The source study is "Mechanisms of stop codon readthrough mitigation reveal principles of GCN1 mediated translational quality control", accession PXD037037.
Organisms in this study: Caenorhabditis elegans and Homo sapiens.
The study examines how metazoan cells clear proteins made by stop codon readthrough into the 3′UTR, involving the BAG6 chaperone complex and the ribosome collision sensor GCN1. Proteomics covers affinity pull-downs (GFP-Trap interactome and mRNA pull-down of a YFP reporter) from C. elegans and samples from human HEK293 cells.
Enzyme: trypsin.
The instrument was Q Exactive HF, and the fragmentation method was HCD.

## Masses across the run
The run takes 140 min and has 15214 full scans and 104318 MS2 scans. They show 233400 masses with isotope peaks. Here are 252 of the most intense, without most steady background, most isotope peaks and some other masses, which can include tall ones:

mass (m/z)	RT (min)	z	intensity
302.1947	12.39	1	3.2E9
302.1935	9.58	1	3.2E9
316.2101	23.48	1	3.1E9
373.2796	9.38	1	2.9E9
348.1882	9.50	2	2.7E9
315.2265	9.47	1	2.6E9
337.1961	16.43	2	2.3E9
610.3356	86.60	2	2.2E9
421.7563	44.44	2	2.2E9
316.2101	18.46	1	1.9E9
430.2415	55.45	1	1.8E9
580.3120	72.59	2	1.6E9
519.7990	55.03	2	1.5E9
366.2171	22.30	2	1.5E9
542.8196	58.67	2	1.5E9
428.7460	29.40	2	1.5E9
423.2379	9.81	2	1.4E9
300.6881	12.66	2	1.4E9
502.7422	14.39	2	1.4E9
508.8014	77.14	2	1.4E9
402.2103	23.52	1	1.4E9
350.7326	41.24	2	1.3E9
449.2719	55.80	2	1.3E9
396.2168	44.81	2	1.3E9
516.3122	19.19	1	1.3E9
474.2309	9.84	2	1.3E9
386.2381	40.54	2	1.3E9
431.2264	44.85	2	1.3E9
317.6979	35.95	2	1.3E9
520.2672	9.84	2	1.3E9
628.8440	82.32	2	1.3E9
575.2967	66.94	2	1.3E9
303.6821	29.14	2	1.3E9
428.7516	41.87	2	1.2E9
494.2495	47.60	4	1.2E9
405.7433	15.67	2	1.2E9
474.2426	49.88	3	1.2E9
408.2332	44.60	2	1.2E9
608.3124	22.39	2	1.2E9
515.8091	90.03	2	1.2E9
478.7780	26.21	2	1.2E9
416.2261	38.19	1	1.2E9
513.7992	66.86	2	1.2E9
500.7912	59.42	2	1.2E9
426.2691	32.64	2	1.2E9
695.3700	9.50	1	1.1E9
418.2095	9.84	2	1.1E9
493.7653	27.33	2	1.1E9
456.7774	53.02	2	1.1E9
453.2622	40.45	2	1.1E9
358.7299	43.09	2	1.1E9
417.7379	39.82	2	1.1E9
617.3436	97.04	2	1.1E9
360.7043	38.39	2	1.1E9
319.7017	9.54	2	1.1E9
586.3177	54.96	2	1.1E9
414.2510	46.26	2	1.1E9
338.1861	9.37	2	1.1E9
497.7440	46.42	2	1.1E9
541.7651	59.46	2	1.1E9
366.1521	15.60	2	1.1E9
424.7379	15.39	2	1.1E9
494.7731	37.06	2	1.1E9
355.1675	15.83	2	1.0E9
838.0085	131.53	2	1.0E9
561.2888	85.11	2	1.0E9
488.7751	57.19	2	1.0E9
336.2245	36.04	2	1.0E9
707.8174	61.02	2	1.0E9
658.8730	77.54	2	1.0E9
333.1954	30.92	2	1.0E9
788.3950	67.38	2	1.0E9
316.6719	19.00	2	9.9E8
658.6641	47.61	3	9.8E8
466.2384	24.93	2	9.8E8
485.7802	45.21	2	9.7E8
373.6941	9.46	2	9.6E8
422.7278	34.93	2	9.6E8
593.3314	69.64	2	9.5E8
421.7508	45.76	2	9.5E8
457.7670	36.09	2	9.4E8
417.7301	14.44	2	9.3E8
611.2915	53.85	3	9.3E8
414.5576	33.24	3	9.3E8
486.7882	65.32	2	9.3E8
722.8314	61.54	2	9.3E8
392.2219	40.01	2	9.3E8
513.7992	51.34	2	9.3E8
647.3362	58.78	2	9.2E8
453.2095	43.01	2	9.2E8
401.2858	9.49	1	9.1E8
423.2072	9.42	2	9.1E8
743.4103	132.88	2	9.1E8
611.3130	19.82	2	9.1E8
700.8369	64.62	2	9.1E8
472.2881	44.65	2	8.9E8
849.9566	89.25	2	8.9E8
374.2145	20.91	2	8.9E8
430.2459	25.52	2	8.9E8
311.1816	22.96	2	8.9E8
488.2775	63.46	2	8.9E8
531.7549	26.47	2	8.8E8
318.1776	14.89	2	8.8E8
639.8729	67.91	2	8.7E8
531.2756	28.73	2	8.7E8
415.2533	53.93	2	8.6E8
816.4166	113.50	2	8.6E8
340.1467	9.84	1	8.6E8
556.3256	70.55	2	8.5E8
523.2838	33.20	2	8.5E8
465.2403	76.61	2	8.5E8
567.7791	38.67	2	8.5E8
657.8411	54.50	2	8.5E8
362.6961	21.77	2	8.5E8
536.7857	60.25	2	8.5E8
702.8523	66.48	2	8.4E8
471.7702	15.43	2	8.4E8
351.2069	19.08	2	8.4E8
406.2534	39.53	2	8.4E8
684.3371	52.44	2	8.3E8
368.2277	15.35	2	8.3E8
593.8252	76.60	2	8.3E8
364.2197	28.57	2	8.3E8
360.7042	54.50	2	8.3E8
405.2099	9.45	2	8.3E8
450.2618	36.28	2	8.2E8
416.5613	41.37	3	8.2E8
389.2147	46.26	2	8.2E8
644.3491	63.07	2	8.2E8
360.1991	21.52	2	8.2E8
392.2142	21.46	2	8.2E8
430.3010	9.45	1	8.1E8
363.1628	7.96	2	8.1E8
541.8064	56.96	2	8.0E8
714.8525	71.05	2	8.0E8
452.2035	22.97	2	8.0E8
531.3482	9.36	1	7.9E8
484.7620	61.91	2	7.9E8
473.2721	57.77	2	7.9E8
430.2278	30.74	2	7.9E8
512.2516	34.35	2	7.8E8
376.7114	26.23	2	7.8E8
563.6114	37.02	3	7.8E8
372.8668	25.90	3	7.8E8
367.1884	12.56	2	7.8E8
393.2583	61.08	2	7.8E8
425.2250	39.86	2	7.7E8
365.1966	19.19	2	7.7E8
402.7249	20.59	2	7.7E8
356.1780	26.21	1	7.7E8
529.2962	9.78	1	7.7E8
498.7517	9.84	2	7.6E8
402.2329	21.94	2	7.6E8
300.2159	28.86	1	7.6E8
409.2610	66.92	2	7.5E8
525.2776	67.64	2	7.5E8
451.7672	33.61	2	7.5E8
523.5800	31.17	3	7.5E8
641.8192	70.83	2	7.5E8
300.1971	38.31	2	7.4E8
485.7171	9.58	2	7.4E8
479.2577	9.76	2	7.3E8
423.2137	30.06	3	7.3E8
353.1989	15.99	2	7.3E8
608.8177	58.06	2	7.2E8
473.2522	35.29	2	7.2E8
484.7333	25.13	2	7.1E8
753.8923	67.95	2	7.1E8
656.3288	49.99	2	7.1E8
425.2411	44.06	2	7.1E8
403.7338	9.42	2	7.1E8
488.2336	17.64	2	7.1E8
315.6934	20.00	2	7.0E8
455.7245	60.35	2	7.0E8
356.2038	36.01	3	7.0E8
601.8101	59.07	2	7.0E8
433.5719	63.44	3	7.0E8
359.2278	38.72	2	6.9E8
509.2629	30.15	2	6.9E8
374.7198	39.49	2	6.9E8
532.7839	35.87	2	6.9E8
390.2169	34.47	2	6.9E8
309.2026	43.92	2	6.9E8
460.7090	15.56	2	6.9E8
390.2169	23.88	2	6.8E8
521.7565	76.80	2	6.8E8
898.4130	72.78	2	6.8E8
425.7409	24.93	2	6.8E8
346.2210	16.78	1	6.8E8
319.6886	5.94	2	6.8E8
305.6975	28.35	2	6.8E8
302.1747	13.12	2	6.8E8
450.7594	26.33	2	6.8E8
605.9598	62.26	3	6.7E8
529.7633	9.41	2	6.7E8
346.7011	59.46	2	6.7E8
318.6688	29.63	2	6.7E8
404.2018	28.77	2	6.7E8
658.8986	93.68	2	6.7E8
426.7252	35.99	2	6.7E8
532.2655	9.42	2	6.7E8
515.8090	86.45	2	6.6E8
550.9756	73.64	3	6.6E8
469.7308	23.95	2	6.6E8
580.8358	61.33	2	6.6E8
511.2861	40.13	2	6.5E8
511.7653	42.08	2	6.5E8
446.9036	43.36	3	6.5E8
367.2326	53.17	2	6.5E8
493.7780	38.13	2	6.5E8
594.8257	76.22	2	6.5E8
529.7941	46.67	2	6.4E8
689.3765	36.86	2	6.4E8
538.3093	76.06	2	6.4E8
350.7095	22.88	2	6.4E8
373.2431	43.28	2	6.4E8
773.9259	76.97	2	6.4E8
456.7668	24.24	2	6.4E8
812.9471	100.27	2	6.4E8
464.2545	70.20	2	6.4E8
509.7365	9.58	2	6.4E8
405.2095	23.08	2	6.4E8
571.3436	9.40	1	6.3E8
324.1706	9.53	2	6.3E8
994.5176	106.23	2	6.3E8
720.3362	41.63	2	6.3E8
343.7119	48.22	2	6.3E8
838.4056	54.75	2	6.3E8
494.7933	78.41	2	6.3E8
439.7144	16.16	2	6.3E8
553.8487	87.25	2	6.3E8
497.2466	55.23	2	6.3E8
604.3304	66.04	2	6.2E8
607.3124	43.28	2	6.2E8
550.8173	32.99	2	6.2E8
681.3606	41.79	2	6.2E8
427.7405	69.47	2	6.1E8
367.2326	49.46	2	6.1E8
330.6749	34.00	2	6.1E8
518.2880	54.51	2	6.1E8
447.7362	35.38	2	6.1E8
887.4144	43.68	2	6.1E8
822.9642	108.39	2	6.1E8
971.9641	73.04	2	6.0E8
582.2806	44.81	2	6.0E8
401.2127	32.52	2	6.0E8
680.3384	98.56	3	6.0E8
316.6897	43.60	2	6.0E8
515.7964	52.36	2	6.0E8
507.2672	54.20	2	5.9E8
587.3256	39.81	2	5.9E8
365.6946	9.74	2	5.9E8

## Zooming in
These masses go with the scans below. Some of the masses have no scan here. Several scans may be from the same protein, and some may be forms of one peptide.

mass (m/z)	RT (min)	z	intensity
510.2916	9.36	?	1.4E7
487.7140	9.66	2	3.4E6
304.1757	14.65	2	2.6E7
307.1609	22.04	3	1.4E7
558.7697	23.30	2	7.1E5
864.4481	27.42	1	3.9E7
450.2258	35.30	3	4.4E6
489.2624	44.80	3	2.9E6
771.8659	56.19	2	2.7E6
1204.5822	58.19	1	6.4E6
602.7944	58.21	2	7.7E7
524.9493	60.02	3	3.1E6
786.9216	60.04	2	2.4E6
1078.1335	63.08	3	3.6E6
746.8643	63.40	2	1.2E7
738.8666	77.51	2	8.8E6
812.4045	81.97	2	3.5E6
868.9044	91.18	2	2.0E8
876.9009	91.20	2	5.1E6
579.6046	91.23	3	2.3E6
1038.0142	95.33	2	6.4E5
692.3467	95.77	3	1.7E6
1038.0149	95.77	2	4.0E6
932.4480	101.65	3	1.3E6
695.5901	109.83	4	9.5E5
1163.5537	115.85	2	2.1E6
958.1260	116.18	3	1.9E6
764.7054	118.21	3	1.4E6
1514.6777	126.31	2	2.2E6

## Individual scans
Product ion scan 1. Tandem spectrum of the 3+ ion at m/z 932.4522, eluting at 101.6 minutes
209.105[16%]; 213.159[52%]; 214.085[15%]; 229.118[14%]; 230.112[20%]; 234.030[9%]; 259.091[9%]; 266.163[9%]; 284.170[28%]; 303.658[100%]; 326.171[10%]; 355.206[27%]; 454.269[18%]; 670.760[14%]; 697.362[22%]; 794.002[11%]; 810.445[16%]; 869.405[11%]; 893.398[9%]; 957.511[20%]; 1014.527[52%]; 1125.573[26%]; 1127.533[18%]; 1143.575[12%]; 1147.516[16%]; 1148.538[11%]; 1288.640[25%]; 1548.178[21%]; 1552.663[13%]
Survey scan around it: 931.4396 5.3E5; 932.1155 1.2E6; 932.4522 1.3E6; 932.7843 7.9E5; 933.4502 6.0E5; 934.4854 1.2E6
Sequence: LVVEM[Oxidation]GGRC[Carbamidomethyl]EFEEVQGFLDQVAHK selected as M+2
Conf.: 0.85
Not ruled out: something else (0.15)
Matched peaks: b2 = 213.159 | internal VE = 229.118 | internal EE = 259.091 | y2 = 284.170 | y3 = 355.206 | y4 = 454.269 | y6 = 697.362 | y7 = 810.445 | y8 = 957.511 | y9 = 1014.527 | y10-NH3 = 1125.573 | b10 = 1147.516 | b13 = 1552.663

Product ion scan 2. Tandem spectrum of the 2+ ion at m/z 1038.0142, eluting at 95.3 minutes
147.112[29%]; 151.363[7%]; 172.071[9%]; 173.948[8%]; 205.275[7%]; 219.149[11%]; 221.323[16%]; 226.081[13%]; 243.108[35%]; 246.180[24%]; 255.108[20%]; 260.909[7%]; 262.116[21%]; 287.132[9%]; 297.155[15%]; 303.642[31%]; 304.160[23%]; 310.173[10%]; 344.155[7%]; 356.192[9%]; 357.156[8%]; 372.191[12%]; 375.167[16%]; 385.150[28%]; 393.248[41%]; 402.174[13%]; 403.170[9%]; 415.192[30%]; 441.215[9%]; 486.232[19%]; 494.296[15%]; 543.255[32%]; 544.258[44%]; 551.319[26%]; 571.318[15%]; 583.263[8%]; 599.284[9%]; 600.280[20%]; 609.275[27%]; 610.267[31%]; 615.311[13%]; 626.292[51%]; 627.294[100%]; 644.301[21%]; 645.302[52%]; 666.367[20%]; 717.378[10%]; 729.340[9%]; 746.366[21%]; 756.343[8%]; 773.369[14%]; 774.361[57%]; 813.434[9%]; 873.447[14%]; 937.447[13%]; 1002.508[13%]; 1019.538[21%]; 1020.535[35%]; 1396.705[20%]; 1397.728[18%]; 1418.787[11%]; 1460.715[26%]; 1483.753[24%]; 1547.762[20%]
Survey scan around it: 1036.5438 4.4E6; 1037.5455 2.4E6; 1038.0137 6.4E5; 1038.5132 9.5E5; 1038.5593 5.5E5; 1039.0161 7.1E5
Sequence: ATNQISPAQVQGYFM[Oxidation]LYK
Conf.: 0.90
Not ruled out: n/a
Matched peaks: y1 = 147.112 | b3 = 287.132 | y2 = 310.173 | b4 = 415.192 | b6 = 615.311 | y5 = 717.378 | y7-CH4SO = 873.447 | y7 = 937.447 | y17 2+ = 1002.508 | y12 = 1460.715 | y13-CH4SO = 1483.753 | y13 = 1547.762

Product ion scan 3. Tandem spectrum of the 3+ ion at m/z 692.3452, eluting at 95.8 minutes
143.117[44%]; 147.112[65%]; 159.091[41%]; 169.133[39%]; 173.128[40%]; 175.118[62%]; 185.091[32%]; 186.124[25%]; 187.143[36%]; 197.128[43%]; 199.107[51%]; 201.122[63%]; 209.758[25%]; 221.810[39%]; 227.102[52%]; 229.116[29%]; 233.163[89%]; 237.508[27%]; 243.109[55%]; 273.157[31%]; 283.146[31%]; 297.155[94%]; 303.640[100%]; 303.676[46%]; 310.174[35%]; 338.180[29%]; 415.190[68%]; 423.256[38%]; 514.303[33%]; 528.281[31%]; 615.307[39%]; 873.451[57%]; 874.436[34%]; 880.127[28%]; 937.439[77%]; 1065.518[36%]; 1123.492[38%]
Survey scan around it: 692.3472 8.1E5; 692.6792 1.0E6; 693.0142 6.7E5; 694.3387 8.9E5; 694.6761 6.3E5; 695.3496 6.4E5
Same neutral mass as scan 2, at another charge. Recurring here: that scan's b4, b6, y1, y2 and y7.
Sequence: ATNQISPAQVQGYFM[Oxidation]LYK
Conf.: 0.90
Not ruled out: n/a
Matched peaks: y1 = 147.112 | internal PAQ = 297.155 | y2 = 310.174 | b4 = 415.190 | y3 = 423.256 | b5 = 528.281 | b6 = 615.307 | y7-CH4SO = 873.451 | y7 = 937.439 | y8 = 1065.518

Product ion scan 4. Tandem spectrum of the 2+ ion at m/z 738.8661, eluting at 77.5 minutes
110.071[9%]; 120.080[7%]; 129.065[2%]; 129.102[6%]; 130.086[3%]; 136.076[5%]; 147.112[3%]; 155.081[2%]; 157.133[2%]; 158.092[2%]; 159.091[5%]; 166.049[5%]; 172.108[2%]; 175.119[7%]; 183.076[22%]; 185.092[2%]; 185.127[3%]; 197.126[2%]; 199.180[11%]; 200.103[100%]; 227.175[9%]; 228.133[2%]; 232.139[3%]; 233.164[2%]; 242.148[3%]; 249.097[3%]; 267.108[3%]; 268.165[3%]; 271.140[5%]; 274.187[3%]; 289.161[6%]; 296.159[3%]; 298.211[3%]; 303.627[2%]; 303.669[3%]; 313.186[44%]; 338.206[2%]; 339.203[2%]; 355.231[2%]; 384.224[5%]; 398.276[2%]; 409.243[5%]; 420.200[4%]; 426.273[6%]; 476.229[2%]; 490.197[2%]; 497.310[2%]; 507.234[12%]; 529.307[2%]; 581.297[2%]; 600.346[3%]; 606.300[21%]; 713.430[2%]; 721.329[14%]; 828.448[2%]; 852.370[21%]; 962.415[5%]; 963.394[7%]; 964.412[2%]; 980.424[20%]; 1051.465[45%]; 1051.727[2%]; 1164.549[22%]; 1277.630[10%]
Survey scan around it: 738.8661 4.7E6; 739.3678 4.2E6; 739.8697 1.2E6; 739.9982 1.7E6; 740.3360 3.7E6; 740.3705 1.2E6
Sequence: AQLLAQMDVSMGGR
Conf.: 0.99
Not ruled out: n/a
Matched peaks: internal LA-CO = 157.133 | y1-NH3 = 158.092 | a2 = 172.108 | y1 = 175.119 | b2-NH3 = 183.076 | internal LA = 185.127 | internal LL-CO = 199.180 | b2 = 200.103 | internal LL = 227.175 | y2 = 232.139 | internal QL = 242.148 | y3 = 289.161 | b3-NH3 = 296.159 | internal LLA = 298.211 | b3 = 313.186 | internal QLL = 355.231 | a4 = 398.276 | b4-NH3 = 409.243 | y4 = 420.200 | b4 = 426.273 | b5 = 497.310 | y5 = 507.234 | y6 = 606.300 | y7 = 721.329 | y8 = 852.370 | y9-H2O = 962.415 | y9-NH3 = 963.394 | y9 = 980.424 | y10 = 1051.465 | y11 = 1164.549 | y12 = 1277.630

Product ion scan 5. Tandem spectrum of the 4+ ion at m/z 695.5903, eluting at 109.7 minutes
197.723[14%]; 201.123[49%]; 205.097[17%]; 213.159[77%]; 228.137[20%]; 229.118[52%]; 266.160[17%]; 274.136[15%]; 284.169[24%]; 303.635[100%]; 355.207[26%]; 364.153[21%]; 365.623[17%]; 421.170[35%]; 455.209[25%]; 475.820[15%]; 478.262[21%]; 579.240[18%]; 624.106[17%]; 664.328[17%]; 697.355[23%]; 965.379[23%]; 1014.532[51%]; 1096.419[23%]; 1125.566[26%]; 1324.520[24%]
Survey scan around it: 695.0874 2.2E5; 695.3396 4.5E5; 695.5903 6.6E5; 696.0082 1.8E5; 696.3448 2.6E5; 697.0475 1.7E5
Sequence: LVVEMGGRC[Carbamidomethyl]EFEEVQGFLDQVAHK selected as M+2
Conf.: 0.60
Not ruled out: something else (0.40)
Matched peaks: b2 = 213.159 | y2-H2O = 266.160 | y2 = 284.169 | y3 = 355.207 | y6 = 697.355 | y9 = 1014.532 | y10-NH3 = 1125.566

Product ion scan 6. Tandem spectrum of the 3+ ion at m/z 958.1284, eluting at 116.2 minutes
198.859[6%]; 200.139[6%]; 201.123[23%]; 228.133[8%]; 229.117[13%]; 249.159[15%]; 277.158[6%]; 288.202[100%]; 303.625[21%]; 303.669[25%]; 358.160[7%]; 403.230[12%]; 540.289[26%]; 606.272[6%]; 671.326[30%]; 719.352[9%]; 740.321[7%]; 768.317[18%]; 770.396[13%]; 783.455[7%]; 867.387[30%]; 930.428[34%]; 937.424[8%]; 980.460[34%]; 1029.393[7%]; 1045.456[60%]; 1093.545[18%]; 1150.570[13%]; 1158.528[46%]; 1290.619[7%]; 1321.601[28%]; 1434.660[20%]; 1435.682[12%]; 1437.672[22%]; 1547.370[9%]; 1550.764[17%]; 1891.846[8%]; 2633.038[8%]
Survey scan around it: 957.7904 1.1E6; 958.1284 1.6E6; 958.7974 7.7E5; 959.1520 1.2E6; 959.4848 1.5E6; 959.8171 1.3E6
Sequence: no peptide assigned

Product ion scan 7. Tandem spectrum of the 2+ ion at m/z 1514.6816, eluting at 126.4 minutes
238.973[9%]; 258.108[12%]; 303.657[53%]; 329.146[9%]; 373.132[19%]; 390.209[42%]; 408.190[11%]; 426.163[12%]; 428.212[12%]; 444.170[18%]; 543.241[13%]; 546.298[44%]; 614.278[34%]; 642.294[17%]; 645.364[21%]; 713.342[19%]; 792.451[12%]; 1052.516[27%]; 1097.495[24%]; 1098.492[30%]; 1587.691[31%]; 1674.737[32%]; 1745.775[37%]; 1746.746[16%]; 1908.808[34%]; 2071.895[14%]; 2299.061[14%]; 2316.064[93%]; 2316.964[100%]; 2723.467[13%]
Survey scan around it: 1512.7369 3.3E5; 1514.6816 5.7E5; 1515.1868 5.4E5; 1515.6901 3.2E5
Sequence: AVAGEADVPFYYASGSEFDEMFVGVGASR
Conf.: 0.90
Not ruled out: n/a
Matched peaks: internal AGE = 258.108 | internal AGEA = 329.146 | internal GEAD = 373.132 | y4 = 390.209 | internal PFY = 408.190 | b5 = 428.212 | y6 = 546.298 | b7 = 614.278 | internal PFYYA = 642.294 | y7 = 645.364 | b8 = 713.342 | y10 = 1052.516 | y15 = 1587.691 | y16 = 1674.737 | y17 = 1745.775 | y19 = 2071.895

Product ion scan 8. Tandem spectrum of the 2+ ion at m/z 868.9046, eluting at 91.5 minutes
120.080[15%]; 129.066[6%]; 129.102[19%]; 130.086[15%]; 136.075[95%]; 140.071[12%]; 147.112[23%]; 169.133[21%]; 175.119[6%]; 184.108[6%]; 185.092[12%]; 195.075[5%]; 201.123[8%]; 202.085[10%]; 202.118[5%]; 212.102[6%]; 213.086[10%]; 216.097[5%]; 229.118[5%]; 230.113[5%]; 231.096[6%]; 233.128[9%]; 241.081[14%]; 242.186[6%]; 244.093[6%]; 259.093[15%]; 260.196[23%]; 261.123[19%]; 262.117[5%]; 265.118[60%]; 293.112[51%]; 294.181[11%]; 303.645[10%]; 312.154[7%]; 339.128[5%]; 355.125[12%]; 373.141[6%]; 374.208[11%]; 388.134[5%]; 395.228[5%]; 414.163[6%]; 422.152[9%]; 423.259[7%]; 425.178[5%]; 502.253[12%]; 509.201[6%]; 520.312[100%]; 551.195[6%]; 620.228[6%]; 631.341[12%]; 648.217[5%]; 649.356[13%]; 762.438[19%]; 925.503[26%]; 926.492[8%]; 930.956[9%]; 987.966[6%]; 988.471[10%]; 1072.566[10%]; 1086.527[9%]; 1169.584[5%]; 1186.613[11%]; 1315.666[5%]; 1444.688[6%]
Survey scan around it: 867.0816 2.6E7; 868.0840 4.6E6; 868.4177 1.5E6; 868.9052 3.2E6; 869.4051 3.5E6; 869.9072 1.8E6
Sequence: YEEENFYLEPYLK
Conf.: 0.99
Not ruled out: n/a
Matched peaks: imm F = 120.080 | y1-H2O = 129.102 | y1-NH3 = 130.086 | imm Y = 136.075 | y1 = 147.112 | internal EN-CO = 216.097 | internal EE-CO = 231.096 | internal PY-CO = 233.128 | internal EE-H2O = 241.081 | y2-H2O = 242.186 | internal EN = 244.093 | internal EE = 259.093 | y2 = 260.196 | internal PY = 261.123 | internal NF = 262.117 | a2 = 265.118 | b2 = 293.112 | internal PYL = 374.208 | internal EEE = 388.134 | b3 = 422.152 | y3 = 423.259 | internal NFY = 425.178 | y4 = 520.312 | b4 = 551.195 | y5-H2O = 631.341 | b5-NH3 = 648.217 | y5 = 649.356 | y6 = 762.438 | y7 = 925.503 | y8 = 1072.566 | y9-NH3 = 1169.584 | y9 = 1186.613 | y10 = 1315.666 | y11 = 1444.688

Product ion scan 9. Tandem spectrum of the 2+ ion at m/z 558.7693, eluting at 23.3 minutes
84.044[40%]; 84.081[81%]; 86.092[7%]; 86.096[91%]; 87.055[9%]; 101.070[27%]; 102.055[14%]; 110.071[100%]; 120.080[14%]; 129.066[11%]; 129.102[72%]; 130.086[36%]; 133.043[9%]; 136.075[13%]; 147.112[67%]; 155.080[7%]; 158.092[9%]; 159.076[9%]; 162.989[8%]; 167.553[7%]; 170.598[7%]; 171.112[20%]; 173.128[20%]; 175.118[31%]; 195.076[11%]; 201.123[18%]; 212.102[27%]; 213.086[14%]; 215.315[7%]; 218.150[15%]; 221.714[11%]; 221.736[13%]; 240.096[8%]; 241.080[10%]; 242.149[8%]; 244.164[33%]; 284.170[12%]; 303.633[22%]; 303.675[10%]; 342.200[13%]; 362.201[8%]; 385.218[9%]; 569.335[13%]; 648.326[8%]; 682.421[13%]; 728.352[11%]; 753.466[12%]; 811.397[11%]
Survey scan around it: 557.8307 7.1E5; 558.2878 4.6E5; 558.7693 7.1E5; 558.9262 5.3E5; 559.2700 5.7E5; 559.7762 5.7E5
Sequence: LGAM[Oxidation]DIDTHK
Conf.: 0.99
Not ruled out: n/a
Matched peaks: imm K-NH3 = 84.081 | imm L/I = 86.096 | imm H = 110.071 | y1-H2O = 129.102 | y1-NH3 = 130.086 | y1 = 147.112 | b2 = 171.112 | b3 = 242.149 | y2 = 284.170 | y3 = 385.218 | y6 = 728.352

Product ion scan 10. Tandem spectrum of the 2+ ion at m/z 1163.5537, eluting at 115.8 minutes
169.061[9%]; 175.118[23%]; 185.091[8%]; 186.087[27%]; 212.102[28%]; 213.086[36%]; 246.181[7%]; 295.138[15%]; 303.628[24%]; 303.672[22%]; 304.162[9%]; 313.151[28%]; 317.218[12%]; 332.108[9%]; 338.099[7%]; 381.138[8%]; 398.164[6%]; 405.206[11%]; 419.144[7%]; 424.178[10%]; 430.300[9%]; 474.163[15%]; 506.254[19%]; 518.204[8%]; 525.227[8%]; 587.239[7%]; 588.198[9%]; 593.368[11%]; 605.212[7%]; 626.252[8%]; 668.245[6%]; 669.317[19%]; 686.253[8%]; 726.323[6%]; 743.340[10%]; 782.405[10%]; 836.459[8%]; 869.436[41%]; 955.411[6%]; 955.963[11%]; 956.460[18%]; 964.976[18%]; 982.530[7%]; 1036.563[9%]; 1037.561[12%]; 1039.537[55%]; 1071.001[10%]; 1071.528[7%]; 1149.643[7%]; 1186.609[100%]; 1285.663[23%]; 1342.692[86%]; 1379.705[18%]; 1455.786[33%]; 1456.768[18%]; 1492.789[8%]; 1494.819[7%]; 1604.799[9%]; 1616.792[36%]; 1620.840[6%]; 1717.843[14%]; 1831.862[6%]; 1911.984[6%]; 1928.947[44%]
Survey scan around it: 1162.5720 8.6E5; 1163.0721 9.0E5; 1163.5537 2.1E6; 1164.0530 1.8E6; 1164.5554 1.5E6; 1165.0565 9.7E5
Sequence: unknown

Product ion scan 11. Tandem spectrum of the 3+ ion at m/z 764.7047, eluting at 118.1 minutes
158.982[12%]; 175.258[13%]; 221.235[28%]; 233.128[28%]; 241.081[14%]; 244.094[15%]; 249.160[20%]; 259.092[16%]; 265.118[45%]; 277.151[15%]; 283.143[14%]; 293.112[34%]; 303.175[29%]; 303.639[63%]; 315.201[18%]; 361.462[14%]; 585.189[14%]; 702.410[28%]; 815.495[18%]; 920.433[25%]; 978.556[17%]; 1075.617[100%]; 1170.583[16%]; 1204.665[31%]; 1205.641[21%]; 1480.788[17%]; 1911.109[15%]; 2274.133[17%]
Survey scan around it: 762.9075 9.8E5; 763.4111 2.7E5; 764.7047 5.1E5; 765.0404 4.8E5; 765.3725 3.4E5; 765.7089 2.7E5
Sequence: YEEENFYLEPYLK[Carboxymethyl]EVIR
Conf.: 0.35
Not ruled out: something else (0.65)
Matched peaks: internal EE-H2O = 241.081 | internal EN = 244.094 | internal YL-CO = 249.160 | internal EE = 259.092 | a2 = 265.118 | internal YL = 277.151 | b2 = 293.112 | y5 = 702.410 | y6 = 815.495 | y7 = 978.556 | y8 = 1075.617 | y9 = 1204.665 | y11 = 1480.788

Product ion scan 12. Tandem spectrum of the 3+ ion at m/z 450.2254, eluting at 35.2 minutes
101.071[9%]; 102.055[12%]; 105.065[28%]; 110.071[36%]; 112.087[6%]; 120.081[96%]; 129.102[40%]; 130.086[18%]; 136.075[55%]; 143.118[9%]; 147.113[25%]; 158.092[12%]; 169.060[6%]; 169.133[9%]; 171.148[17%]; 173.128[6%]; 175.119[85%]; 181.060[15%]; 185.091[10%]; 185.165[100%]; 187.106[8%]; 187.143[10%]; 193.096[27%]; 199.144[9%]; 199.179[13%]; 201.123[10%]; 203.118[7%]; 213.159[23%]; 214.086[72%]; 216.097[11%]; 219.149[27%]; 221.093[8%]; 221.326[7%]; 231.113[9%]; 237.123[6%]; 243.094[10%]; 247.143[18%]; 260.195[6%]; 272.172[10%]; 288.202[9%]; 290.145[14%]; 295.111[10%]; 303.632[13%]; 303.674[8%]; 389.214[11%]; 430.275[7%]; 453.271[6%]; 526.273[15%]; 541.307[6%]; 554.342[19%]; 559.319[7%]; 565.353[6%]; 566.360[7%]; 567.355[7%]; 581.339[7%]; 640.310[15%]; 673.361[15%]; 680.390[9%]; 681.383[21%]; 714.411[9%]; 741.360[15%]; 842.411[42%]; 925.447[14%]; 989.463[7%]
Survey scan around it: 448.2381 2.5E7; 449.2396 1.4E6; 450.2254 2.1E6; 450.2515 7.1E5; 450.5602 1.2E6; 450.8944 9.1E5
Sequence: IVFM[Oxidation]TTNHVDR
Conf.: 0.99
Not ruled out: n/a
Matched peaks: imm H = 110.071 | imm R-NH3 = 112.087 | imm F = 120.081 | y1-NH3 = 158.092 | y1 = 175.119 | a2 = 185.165 | b2 = 213.159 | y2 = 290.145 | y3 = 389.214 | y4 = 526.273 | y5 = 640.310 | y6 = 741.360 | y7 = 842.411 | y8-CH4SO = 925.447

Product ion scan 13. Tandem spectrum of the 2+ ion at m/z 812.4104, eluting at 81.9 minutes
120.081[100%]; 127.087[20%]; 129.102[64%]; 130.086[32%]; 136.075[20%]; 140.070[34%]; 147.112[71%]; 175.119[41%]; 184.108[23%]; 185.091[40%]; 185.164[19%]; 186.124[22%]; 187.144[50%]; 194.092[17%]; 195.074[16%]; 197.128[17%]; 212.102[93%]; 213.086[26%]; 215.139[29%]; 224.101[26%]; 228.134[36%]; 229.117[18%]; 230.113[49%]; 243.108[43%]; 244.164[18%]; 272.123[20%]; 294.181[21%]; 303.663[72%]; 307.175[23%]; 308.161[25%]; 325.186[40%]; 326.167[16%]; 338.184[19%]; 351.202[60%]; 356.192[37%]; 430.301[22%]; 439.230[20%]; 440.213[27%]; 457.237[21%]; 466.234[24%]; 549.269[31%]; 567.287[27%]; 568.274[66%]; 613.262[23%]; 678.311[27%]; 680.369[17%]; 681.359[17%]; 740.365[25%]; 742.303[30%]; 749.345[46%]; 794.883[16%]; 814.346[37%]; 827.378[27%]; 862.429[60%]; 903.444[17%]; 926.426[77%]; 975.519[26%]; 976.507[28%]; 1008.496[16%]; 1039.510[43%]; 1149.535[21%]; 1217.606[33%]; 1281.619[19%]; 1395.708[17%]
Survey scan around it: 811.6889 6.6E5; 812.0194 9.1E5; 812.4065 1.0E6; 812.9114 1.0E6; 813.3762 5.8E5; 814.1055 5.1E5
Sequence: QTINQLLAEM[Oxidation]DGFK
Conf.: 0.90
Not ruled out: n/a
Matched peaks: imm F = 120.081 | y1-H2O = 129.102 | y1-NH3 = 130.086 | y1 = 147.112 | internal TI-CO = 187.144 | internal TI-H2O = 197.128 | b2-H2O = 212.102 | b2-NH3 = 213.086 | internal TI = 215.139 | internal IN = 228.134 | b2 = 230.113 | internal NQ = 243.108 | y2 = 294.181 | b3-H2O = 325.186 | b3-NH3 = 326.167 | y3 = 351.202 | internal INQ = 356.192 | b4-H2O = 439.230 | b4-NH3 = 440.213 | b4 = 457.237 | y4 = 466.234 | y5-CH4SO = 549.269 | b5-H2O = 567.287 | b5-NH3 = 568.274 | y5 = 613.262 | y6-CH4SO = 678.311 | b6-H2O = 680.369 | b6-NH3 = 681.359 | y6 = 742.303 | y7-CH4SO = 749.345 | y8-CH4SO = 862.429 | y8 = 926.426 | y9-CH4SO = 975.519 | y9 = 1039.510 | y11-CH4SO = 1217.606 | y11 = 1281.619

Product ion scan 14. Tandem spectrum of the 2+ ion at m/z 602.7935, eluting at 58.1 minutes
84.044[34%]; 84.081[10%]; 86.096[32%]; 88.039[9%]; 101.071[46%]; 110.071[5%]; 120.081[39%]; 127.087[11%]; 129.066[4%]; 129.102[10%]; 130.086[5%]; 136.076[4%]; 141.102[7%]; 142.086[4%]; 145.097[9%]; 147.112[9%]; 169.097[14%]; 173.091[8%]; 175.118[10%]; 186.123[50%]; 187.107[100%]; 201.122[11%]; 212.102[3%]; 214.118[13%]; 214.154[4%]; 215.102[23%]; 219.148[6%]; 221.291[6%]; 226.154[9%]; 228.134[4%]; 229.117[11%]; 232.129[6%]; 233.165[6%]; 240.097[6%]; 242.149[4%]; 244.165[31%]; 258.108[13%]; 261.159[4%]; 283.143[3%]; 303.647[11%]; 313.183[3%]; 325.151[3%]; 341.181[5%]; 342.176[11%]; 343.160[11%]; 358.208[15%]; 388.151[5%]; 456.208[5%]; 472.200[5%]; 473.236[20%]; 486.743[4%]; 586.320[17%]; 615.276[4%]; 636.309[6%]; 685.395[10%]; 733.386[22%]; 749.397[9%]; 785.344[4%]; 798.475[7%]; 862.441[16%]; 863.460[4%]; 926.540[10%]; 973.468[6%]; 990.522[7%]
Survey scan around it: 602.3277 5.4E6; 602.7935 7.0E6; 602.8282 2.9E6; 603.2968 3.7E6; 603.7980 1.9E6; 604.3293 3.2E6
Sequence: DVQEFIDNPK
Conf.: 0.99
Not ruled out: n/a
Matched peaks: imm E-H2O = 84.044 | imm K-NH3 = 84.081 | imm L/I = 86.096 | a1 = 88.039 | imm Q = 101.071 | imm F = 120.081 | y1-H2O = 129.102 | y1-NH3 = 130.086 | y1 = 147.112 | a2 = 187.107 | internal ID-CO = 201.122 | internal NP = 212.102 | b2 = 215.102 | y2-H2O = 226.154 | internal VQ = 228.134 | internal ID = 229.117 | internal FI-CO = 233.165 | internal QE-H2O = 240.097 | y2 = 244.165 | internal QE = 258.108 | internal FI = 261.159 | b3-H2O = 325.151 | y3-NH3 = 341.181 | b3 = 343.160 | y3 = 358.208 | y4-NH3 = 456.208 | b4 = 472.200 | y4 = 473.236 | y8-H2O 2+ = 486.743 | y5 = 586.320 | y6 = 733.386 | y8-NH3 = 973.468

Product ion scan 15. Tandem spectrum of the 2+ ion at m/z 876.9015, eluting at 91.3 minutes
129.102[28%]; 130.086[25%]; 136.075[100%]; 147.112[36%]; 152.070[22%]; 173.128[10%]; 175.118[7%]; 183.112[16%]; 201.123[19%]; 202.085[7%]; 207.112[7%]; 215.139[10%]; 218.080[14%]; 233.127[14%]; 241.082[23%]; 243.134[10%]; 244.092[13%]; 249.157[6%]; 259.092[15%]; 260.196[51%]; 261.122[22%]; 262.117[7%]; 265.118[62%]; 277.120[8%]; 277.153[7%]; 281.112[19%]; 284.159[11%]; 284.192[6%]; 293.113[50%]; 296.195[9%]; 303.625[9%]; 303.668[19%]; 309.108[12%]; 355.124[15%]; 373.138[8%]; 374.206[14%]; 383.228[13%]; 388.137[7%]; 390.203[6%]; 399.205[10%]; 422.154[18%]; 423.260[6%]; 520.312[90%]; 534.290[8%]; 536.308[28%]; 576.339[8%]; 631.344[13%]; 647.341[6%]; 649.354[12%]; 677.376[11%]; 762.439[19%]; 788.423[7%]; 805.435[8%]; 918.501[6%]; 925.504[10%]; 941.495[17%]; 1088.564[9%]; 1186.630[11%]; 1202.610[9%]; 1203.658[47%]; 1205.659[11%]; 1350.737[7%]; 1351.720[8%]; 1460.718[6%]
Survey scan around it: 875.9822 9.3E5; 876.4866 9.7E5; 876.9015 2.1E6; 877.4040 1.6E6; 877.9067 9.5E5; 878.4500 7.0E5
Sequence: unknown

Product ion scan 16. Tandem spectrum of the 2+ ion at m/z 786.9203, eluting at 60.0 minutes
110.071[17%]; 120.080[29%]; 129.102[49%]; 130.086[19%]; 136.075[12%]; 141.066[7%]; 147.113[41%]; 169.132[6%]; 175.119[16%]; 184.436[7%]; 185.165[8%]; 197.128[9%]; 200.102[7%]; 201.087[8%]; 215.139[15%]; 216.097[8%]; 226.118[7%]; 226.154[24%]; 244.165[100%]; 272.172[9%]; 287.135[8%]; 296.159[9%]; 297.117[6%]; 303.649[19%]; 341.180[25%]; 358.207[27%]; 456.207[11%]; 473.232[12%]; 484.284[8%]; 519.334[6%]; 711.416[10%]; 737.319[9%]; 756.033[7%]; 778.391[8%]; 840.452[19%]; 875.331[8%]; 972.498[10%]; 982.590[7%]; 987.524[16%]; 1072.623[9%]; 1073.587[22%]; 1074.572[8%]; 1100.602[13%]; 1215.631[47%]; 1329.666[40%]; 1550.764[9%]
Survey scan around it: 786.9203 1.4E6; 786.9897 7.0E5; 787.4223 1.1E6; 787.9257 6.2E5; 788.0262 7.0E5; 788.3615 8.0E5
Relative to scan 14, this peptide measures about 368.25 Da heavier. The peaks in common include scan 14's y1, y2, y3 and y4. Shifted by that mass: scan 14's b3 to 711.416 (b6 here), b4 to 840.452 (b7 here).
Sequence: IVRDVQEFIDNPK
Conf.: 0.99
Not ruled out: n/a
Matched peaks: imm F = 120.080 | y1-H2O = 129.102 | y1-NH3 = 130.086 | y1 = 147.113 | a2 = 185.165 | y2-H2O = 226.154 | y2 = 244.165 | y3-NH3 = 341.180 | y3 = 358.207 | y4-NH3 = 456.207 | y4 = 473.232 | b4 = 484.284 | b6 = 711.416 | b7 = 840.452 | b8 = 987.524 | b9 = 1100.602 | b10 = 1215.631 | b11 = 1329.666

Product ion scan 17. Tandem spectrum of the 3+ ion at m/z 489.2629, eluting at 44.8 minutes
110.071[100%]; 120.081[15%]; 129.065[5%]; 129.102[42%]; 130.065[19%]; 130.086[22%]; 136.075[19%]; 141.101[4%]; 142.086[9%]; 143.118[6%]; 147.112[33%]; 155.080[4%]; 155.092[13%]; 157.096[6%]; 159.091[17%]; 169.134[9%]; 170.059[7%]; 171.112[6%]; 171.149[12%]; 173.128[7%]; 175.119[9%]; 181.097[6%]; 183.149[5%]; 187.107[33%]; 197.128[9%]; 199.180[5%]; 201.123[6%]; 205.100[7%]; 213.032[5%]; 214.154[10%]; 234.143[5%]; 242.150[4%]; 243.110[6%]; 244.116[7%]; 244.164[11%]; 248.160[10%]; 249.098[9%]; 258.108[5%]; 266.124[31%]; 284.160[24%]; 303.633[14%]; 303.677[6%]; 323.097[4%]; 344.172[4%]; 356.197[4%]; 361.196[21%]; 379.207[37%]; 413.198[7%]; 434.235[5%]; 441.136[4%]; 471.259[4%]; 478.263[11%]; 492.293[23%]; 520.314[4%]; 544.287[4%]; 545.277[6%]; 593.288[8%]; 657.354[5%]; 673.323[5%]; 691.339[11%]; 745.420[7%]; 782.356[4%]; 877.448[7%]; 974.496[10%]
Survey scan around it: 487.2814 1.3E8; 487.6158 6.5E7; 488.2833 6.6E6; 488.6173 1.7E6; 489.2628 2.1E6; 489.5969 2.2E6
Sequence: HQILPK[Carboxymethyl]EQWTK
Conf.: 0.75
Not ruled out: something else (0.25)
Matched peaks: imm H = 110.071 | y1-H2O = 129.102 | y1-NH3 = 130.086 | y1 = 147.112 | imm W = 159.091 | internal QI-CO = 214.154 | internal QI = 242.150 | y2 = 248.160 | b2-NH3 = 249.098 | internal EQ = 258.108 | b2 = 266.124 | internal PK[Carboxymethyl] = 284.160 | b3-H2O = 361.196 | b3 = 379.207 | y3 = 434.235 | b4 = 492.293 | y8 2+ = 544.287 | y4-NH3 = 545.277 | y5-H2O = 673.323 | y5 = 691.339 | y6 = 877.448 | y7 = 974.496

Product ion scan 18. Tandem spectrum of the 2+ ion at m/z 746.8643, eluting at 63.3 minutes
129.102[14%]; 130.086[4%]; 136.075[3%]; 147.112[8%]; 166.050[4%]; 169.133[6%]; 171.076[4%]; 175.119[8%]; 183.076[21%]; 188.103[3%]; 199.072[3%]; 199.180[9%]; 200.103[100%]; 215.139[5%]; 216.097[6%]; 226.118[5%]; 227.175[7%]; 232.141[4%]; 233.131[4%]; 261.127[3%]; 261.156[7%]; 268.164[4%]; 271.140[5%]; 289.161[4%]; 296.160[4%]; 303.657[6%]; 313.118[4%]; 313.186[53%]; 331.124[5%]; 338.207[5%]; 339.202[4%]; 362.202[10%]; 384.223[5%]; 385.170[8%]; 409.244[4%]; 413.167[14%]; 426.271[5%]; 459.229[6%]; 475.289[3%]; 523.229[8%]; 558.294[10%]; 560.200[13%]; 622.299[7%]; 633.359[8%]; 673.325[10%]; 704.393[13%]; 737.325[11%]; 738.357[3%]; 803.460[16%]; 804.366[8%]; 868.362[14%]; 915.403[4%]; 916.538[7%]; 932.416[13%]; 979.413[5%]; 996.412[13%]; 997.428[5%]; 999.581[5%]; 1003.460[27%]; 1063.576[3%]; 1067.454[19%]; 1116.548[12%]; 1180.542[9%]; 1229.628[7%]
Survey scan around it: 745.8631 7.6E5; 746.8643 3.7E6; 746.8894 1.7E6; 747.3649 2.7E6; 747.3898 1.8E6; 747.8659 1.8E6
Relative to scan 4, the neutral mass is about 16.00 Da heavier. The peaks in common include scan 4's b2, b3, b4, y1, y2 and y3. Moved by the same mass: that scan's y5 to 523.229, y6 to 622.299, y7 to 737.325, y8 to 868.362, y9 to 996.412.
Sequence: AQLLAQMDVSM[Oxidation]GGR
Conf.: 0.99
Not ruled out: n/a
Matched peaks: y1 = 175.119 | b2-NH3 = 183.076 | internal LL-CO = 199.180 | b2 = 200.103 | internal LL = 227.175 | y2 = 232.141 | y3 = 289.161 | b3-NH3 = 296.160 | b3 = 313.186 | b4-NH3 = 409.244 | b4 = 426.271 | y5-CH4SO = 459.229 | y5 = 523.229 | y6-CH4SO = 558.294 | y6 = 622.299 | y7-CH4SO = 673.325 | y7 = 737.325 | p-NH3 2+ = 738.357 | y8-CH4SO = 804.366 | y8 = 868.362 | y9 = 996.412 | y10-CH4SO = 1003.460 | y10 = 1067.454 | y11-CH4SO = 1116.548 | y11 = 1180.542 | y12-CH4SO = 1229.628
Probable second peptide in the scan: QSDVM[Oxidation]IVAGTLTNK (2+, m/z 746.89): y1 = 147.112 | b2 = 216.097 | y2 = 261.156 | b3 = 331.124 | y3 = 362.202 | y4 = 475.289 | y6 = 633.359 | y7 = 704.393 | y8 = 803.460 | y9 = 916.538 | y10 = 1063.576

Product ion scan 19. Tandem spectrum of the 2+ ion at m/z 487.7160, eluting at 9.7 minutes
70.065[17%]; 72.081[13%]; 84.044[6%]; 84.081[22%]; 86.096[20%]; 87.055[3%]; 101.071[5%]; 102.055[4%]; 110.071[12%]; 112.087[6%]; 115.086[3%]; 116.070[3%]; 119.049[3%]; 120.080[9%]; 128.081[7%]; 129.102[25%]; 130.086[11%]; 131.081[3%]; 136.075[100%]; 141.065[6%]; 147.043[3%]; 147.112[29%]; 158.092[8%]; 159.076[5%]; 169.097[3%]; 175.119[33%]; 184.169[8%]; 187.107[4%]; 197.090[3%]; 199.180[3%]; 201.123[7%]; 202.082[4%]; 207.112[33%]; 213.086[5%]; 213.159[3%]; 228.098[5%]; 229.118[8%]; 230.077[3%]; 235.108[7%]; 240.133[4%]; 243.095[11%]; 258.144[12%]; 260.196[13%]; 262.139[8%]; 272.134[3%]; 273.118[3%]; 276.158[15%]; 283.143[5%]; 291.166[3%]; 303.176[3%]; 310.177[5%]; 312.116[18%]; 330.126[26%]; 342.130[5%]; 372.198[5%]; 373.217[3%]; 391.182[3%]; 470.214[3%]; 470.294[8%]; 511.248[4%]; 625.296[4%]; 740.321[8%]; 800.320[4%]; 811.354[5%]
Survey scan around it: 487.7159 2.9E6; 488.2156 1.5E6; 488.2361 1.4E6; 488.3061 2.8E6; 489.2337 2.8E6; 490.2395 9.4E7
Sequence: RDSYYDR
Conf.: 0.55
Not ruled out: something else (0.45)
Matched peaks: imm R-NH3 = 112.087 | imm Y = 136.075 | y1-NH3 = 158.092 | y1 = 175.119 | b2 = 272.134 | y2-NH3 = 273.118 | b6 = 800.320

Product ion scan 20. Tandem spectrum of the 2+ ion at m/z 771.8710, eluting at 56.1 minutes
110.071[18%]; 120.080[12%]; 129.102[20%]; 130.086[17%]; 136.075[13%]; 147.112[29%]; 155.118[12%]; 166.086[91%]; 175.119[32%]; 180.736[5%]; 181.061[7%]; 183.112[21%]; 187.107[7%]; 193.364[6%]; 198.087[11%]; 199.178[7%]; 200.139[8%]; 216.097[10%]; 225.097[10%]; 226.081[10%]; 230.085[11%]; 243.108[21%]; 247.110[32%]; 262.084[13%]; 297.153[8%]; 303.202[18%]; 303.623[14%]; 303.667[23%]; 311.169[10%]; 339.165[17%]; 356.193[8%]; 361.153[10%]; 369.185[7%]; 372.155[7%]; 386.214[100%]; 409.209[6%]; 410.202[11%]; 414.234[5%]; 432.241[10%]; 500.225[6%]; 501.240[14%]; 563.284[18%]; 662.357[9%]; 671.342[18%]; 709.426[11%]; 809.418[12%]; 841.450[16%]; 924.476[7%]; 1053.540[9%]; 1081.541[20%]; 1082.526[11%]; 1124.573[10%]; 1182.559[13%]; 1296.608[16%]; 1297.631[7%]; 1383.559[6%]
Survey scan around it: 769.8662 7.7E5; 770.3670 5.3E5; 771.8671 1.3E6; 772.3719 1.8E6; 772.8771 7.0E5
Sequence: VM[Oxidation]NTGSQFVMEGVK
Conf.: 0.90
Not ruled out: n/a
Matched peaks: imm F = 120.080 | y1-H2O = 129.102 | y1-NH3 = 130.086 | y1 = 147.112 | b2-CH4SO = 183.112 | b2 = 247.110 | b3-CH4SO = 297.153 | y3 = 303.202 | b3 = 361.153 | y4-H2O = 414.234 | y4 = 432.241 | y5 = 563.284 | y6 = 662.357 | y7 = 809.418 | y10 = 1081.541 | y12 = 1296.608
Probable second peptide in the scan: QNLAEM[Oxidation]GLAVDPNR (2+, m/z 772.38): y1 = 175.119 | b2 = 243.108 | b3 = 356.193 | y3 = 386.214 | y4 = 501.240 | y6 = 671.342 | y8 = 841.450

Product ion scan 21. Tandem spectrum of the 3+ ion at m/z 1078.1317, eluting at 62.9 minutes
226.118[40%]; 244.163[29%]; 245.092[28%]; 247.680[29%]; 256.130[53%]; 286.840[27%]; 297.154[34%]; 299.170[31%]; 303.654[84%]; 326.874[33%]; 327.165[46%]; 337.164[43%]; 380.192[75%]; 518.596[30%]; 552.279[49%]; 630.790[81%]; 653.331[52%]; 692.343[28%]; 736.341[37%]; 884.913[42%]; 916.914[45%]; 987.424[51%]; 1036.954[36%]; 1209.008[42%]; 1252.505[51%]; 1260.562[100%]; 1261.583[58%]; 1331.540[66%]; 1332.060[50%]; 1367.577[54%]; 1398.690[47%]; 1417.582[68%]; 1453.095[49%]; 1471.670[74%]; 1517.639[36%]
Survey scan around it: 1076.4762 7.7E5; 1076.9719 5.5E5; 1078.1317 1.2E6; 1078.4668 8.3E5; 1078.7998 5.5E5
Sequence: KFTFEC[Carbamidomethyl]SDGTSFAEEVEKPTKC[Carbamidomethyl]GC[Carbamidomethyl]ALC[Carbamidomethyl]A selected as M+3
Conf.: 0.55
Not ruled out: something else (0.45)
Matched peaks: b5 2+ = 327.165 | b5 = 653.331 | y22 2+ = 1209.008

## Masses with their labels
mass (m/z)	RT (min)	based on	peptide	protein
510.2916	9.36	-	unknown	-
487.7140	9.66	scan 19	RDSYYDR (uncertain)	TRA2A, if the peptide is right
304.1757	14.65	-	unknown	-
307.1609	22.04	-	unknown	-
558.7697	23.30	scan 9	LGAM[Oxidation]DIDTHK	WDR43
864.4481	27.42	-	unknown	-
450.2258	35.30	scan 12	IVFM[Oxidation]TTNHVDR	BCS1L
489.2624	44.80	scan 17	HQILPK[Carboxymethyl]EQWTK (uncertain)	UQCRB, if the peptide is right
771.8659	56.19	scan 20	VM[Oxidation]NTGSQFVMEGVK	SCFD1
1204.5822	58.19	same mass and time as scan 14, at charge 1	DVQEFIDNPK	BCS1L
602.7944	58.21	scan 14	DVQEFIDNPK	BCS1L
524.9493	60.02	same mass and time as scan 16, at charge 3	IVRDVQEFIDNPK	BCS1L
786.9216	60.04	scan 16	IVRDVQEFIDNPK	BCS1L
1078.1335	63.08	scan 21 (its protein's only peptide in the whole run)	KFTFEC[Carbamidomethyl]SDGTSFAEEVEKPTKC[Carbamidomethyl]GC[Carbamidomethyl]ALC[Carbamidomethyl]A selected as M+3 (uncertain)	SLIT1, if the peptide is right (rests on one peptide)
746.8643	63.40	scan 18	AQLLAQMDVSM[Oxidation]GGR	YME1L1
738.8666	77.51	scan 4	AQLLAQMDVSMGGR	YME1L1
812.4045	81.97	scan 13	QTINQLLAEM[Oxidation]DGFK	YME1L1
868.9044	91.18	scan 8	YEEENFYLEPYLK	UQCRB
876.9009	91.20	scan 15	unknown	-
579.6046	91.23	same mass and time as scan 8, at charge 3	YEEENFYLEPYLK	UQCRB
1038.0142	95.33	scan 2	ATNQISPAQVQGYFM[Oxidation]LYK	BCS1L
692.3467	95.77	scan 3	ATNQISPAQVQGYFM[Oxidation]LYK	BCS1L
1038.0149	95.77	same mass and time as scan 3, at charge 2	ATNQISPAQVQGYFM[Oxidation]LYK	BCS1L
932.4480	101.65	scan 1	LVVEM[Oxidation]GGRC[Carbamidomethyl]EFEEVQGFLDQVAHK selected as M+2	MRPL16
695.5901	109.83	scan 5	LVVEMGGRC[Carbamidomethyl]EFEEVQGFLDQVAHK selected as M+2 (uncertain)	MRPL16, if the peptide is right
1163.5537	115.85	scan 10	unknown	-
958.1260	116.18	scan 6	unknown	-
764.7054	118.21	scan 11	YEEENFYLEPYLK[Carboxymethyl]EVIR (only a guess)	UQCRB, if the peptide is right
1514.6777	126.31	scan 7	AVAGEADVPFYYASGSEFDEMFVGVGASR	YME1L1

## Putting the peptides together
- Scans 2, 3, 12, 14 and 16: 4 peptides of Mitochondrial chaperone BCS1 (BCS1L, Q9Y276, Homo sapiens). These scans cover residues 201-213, 326-336 and 387-404 of its 419 residues.
- Scans 4, 7, 13 and 18: 3 peptides of ATP-dependent zinc metalloprotease YME1L1 (YME1L1, Q96TA2, Homo sapiens). These scans cover residues 391-419, 458-471 and 645-658 of its 773 residues.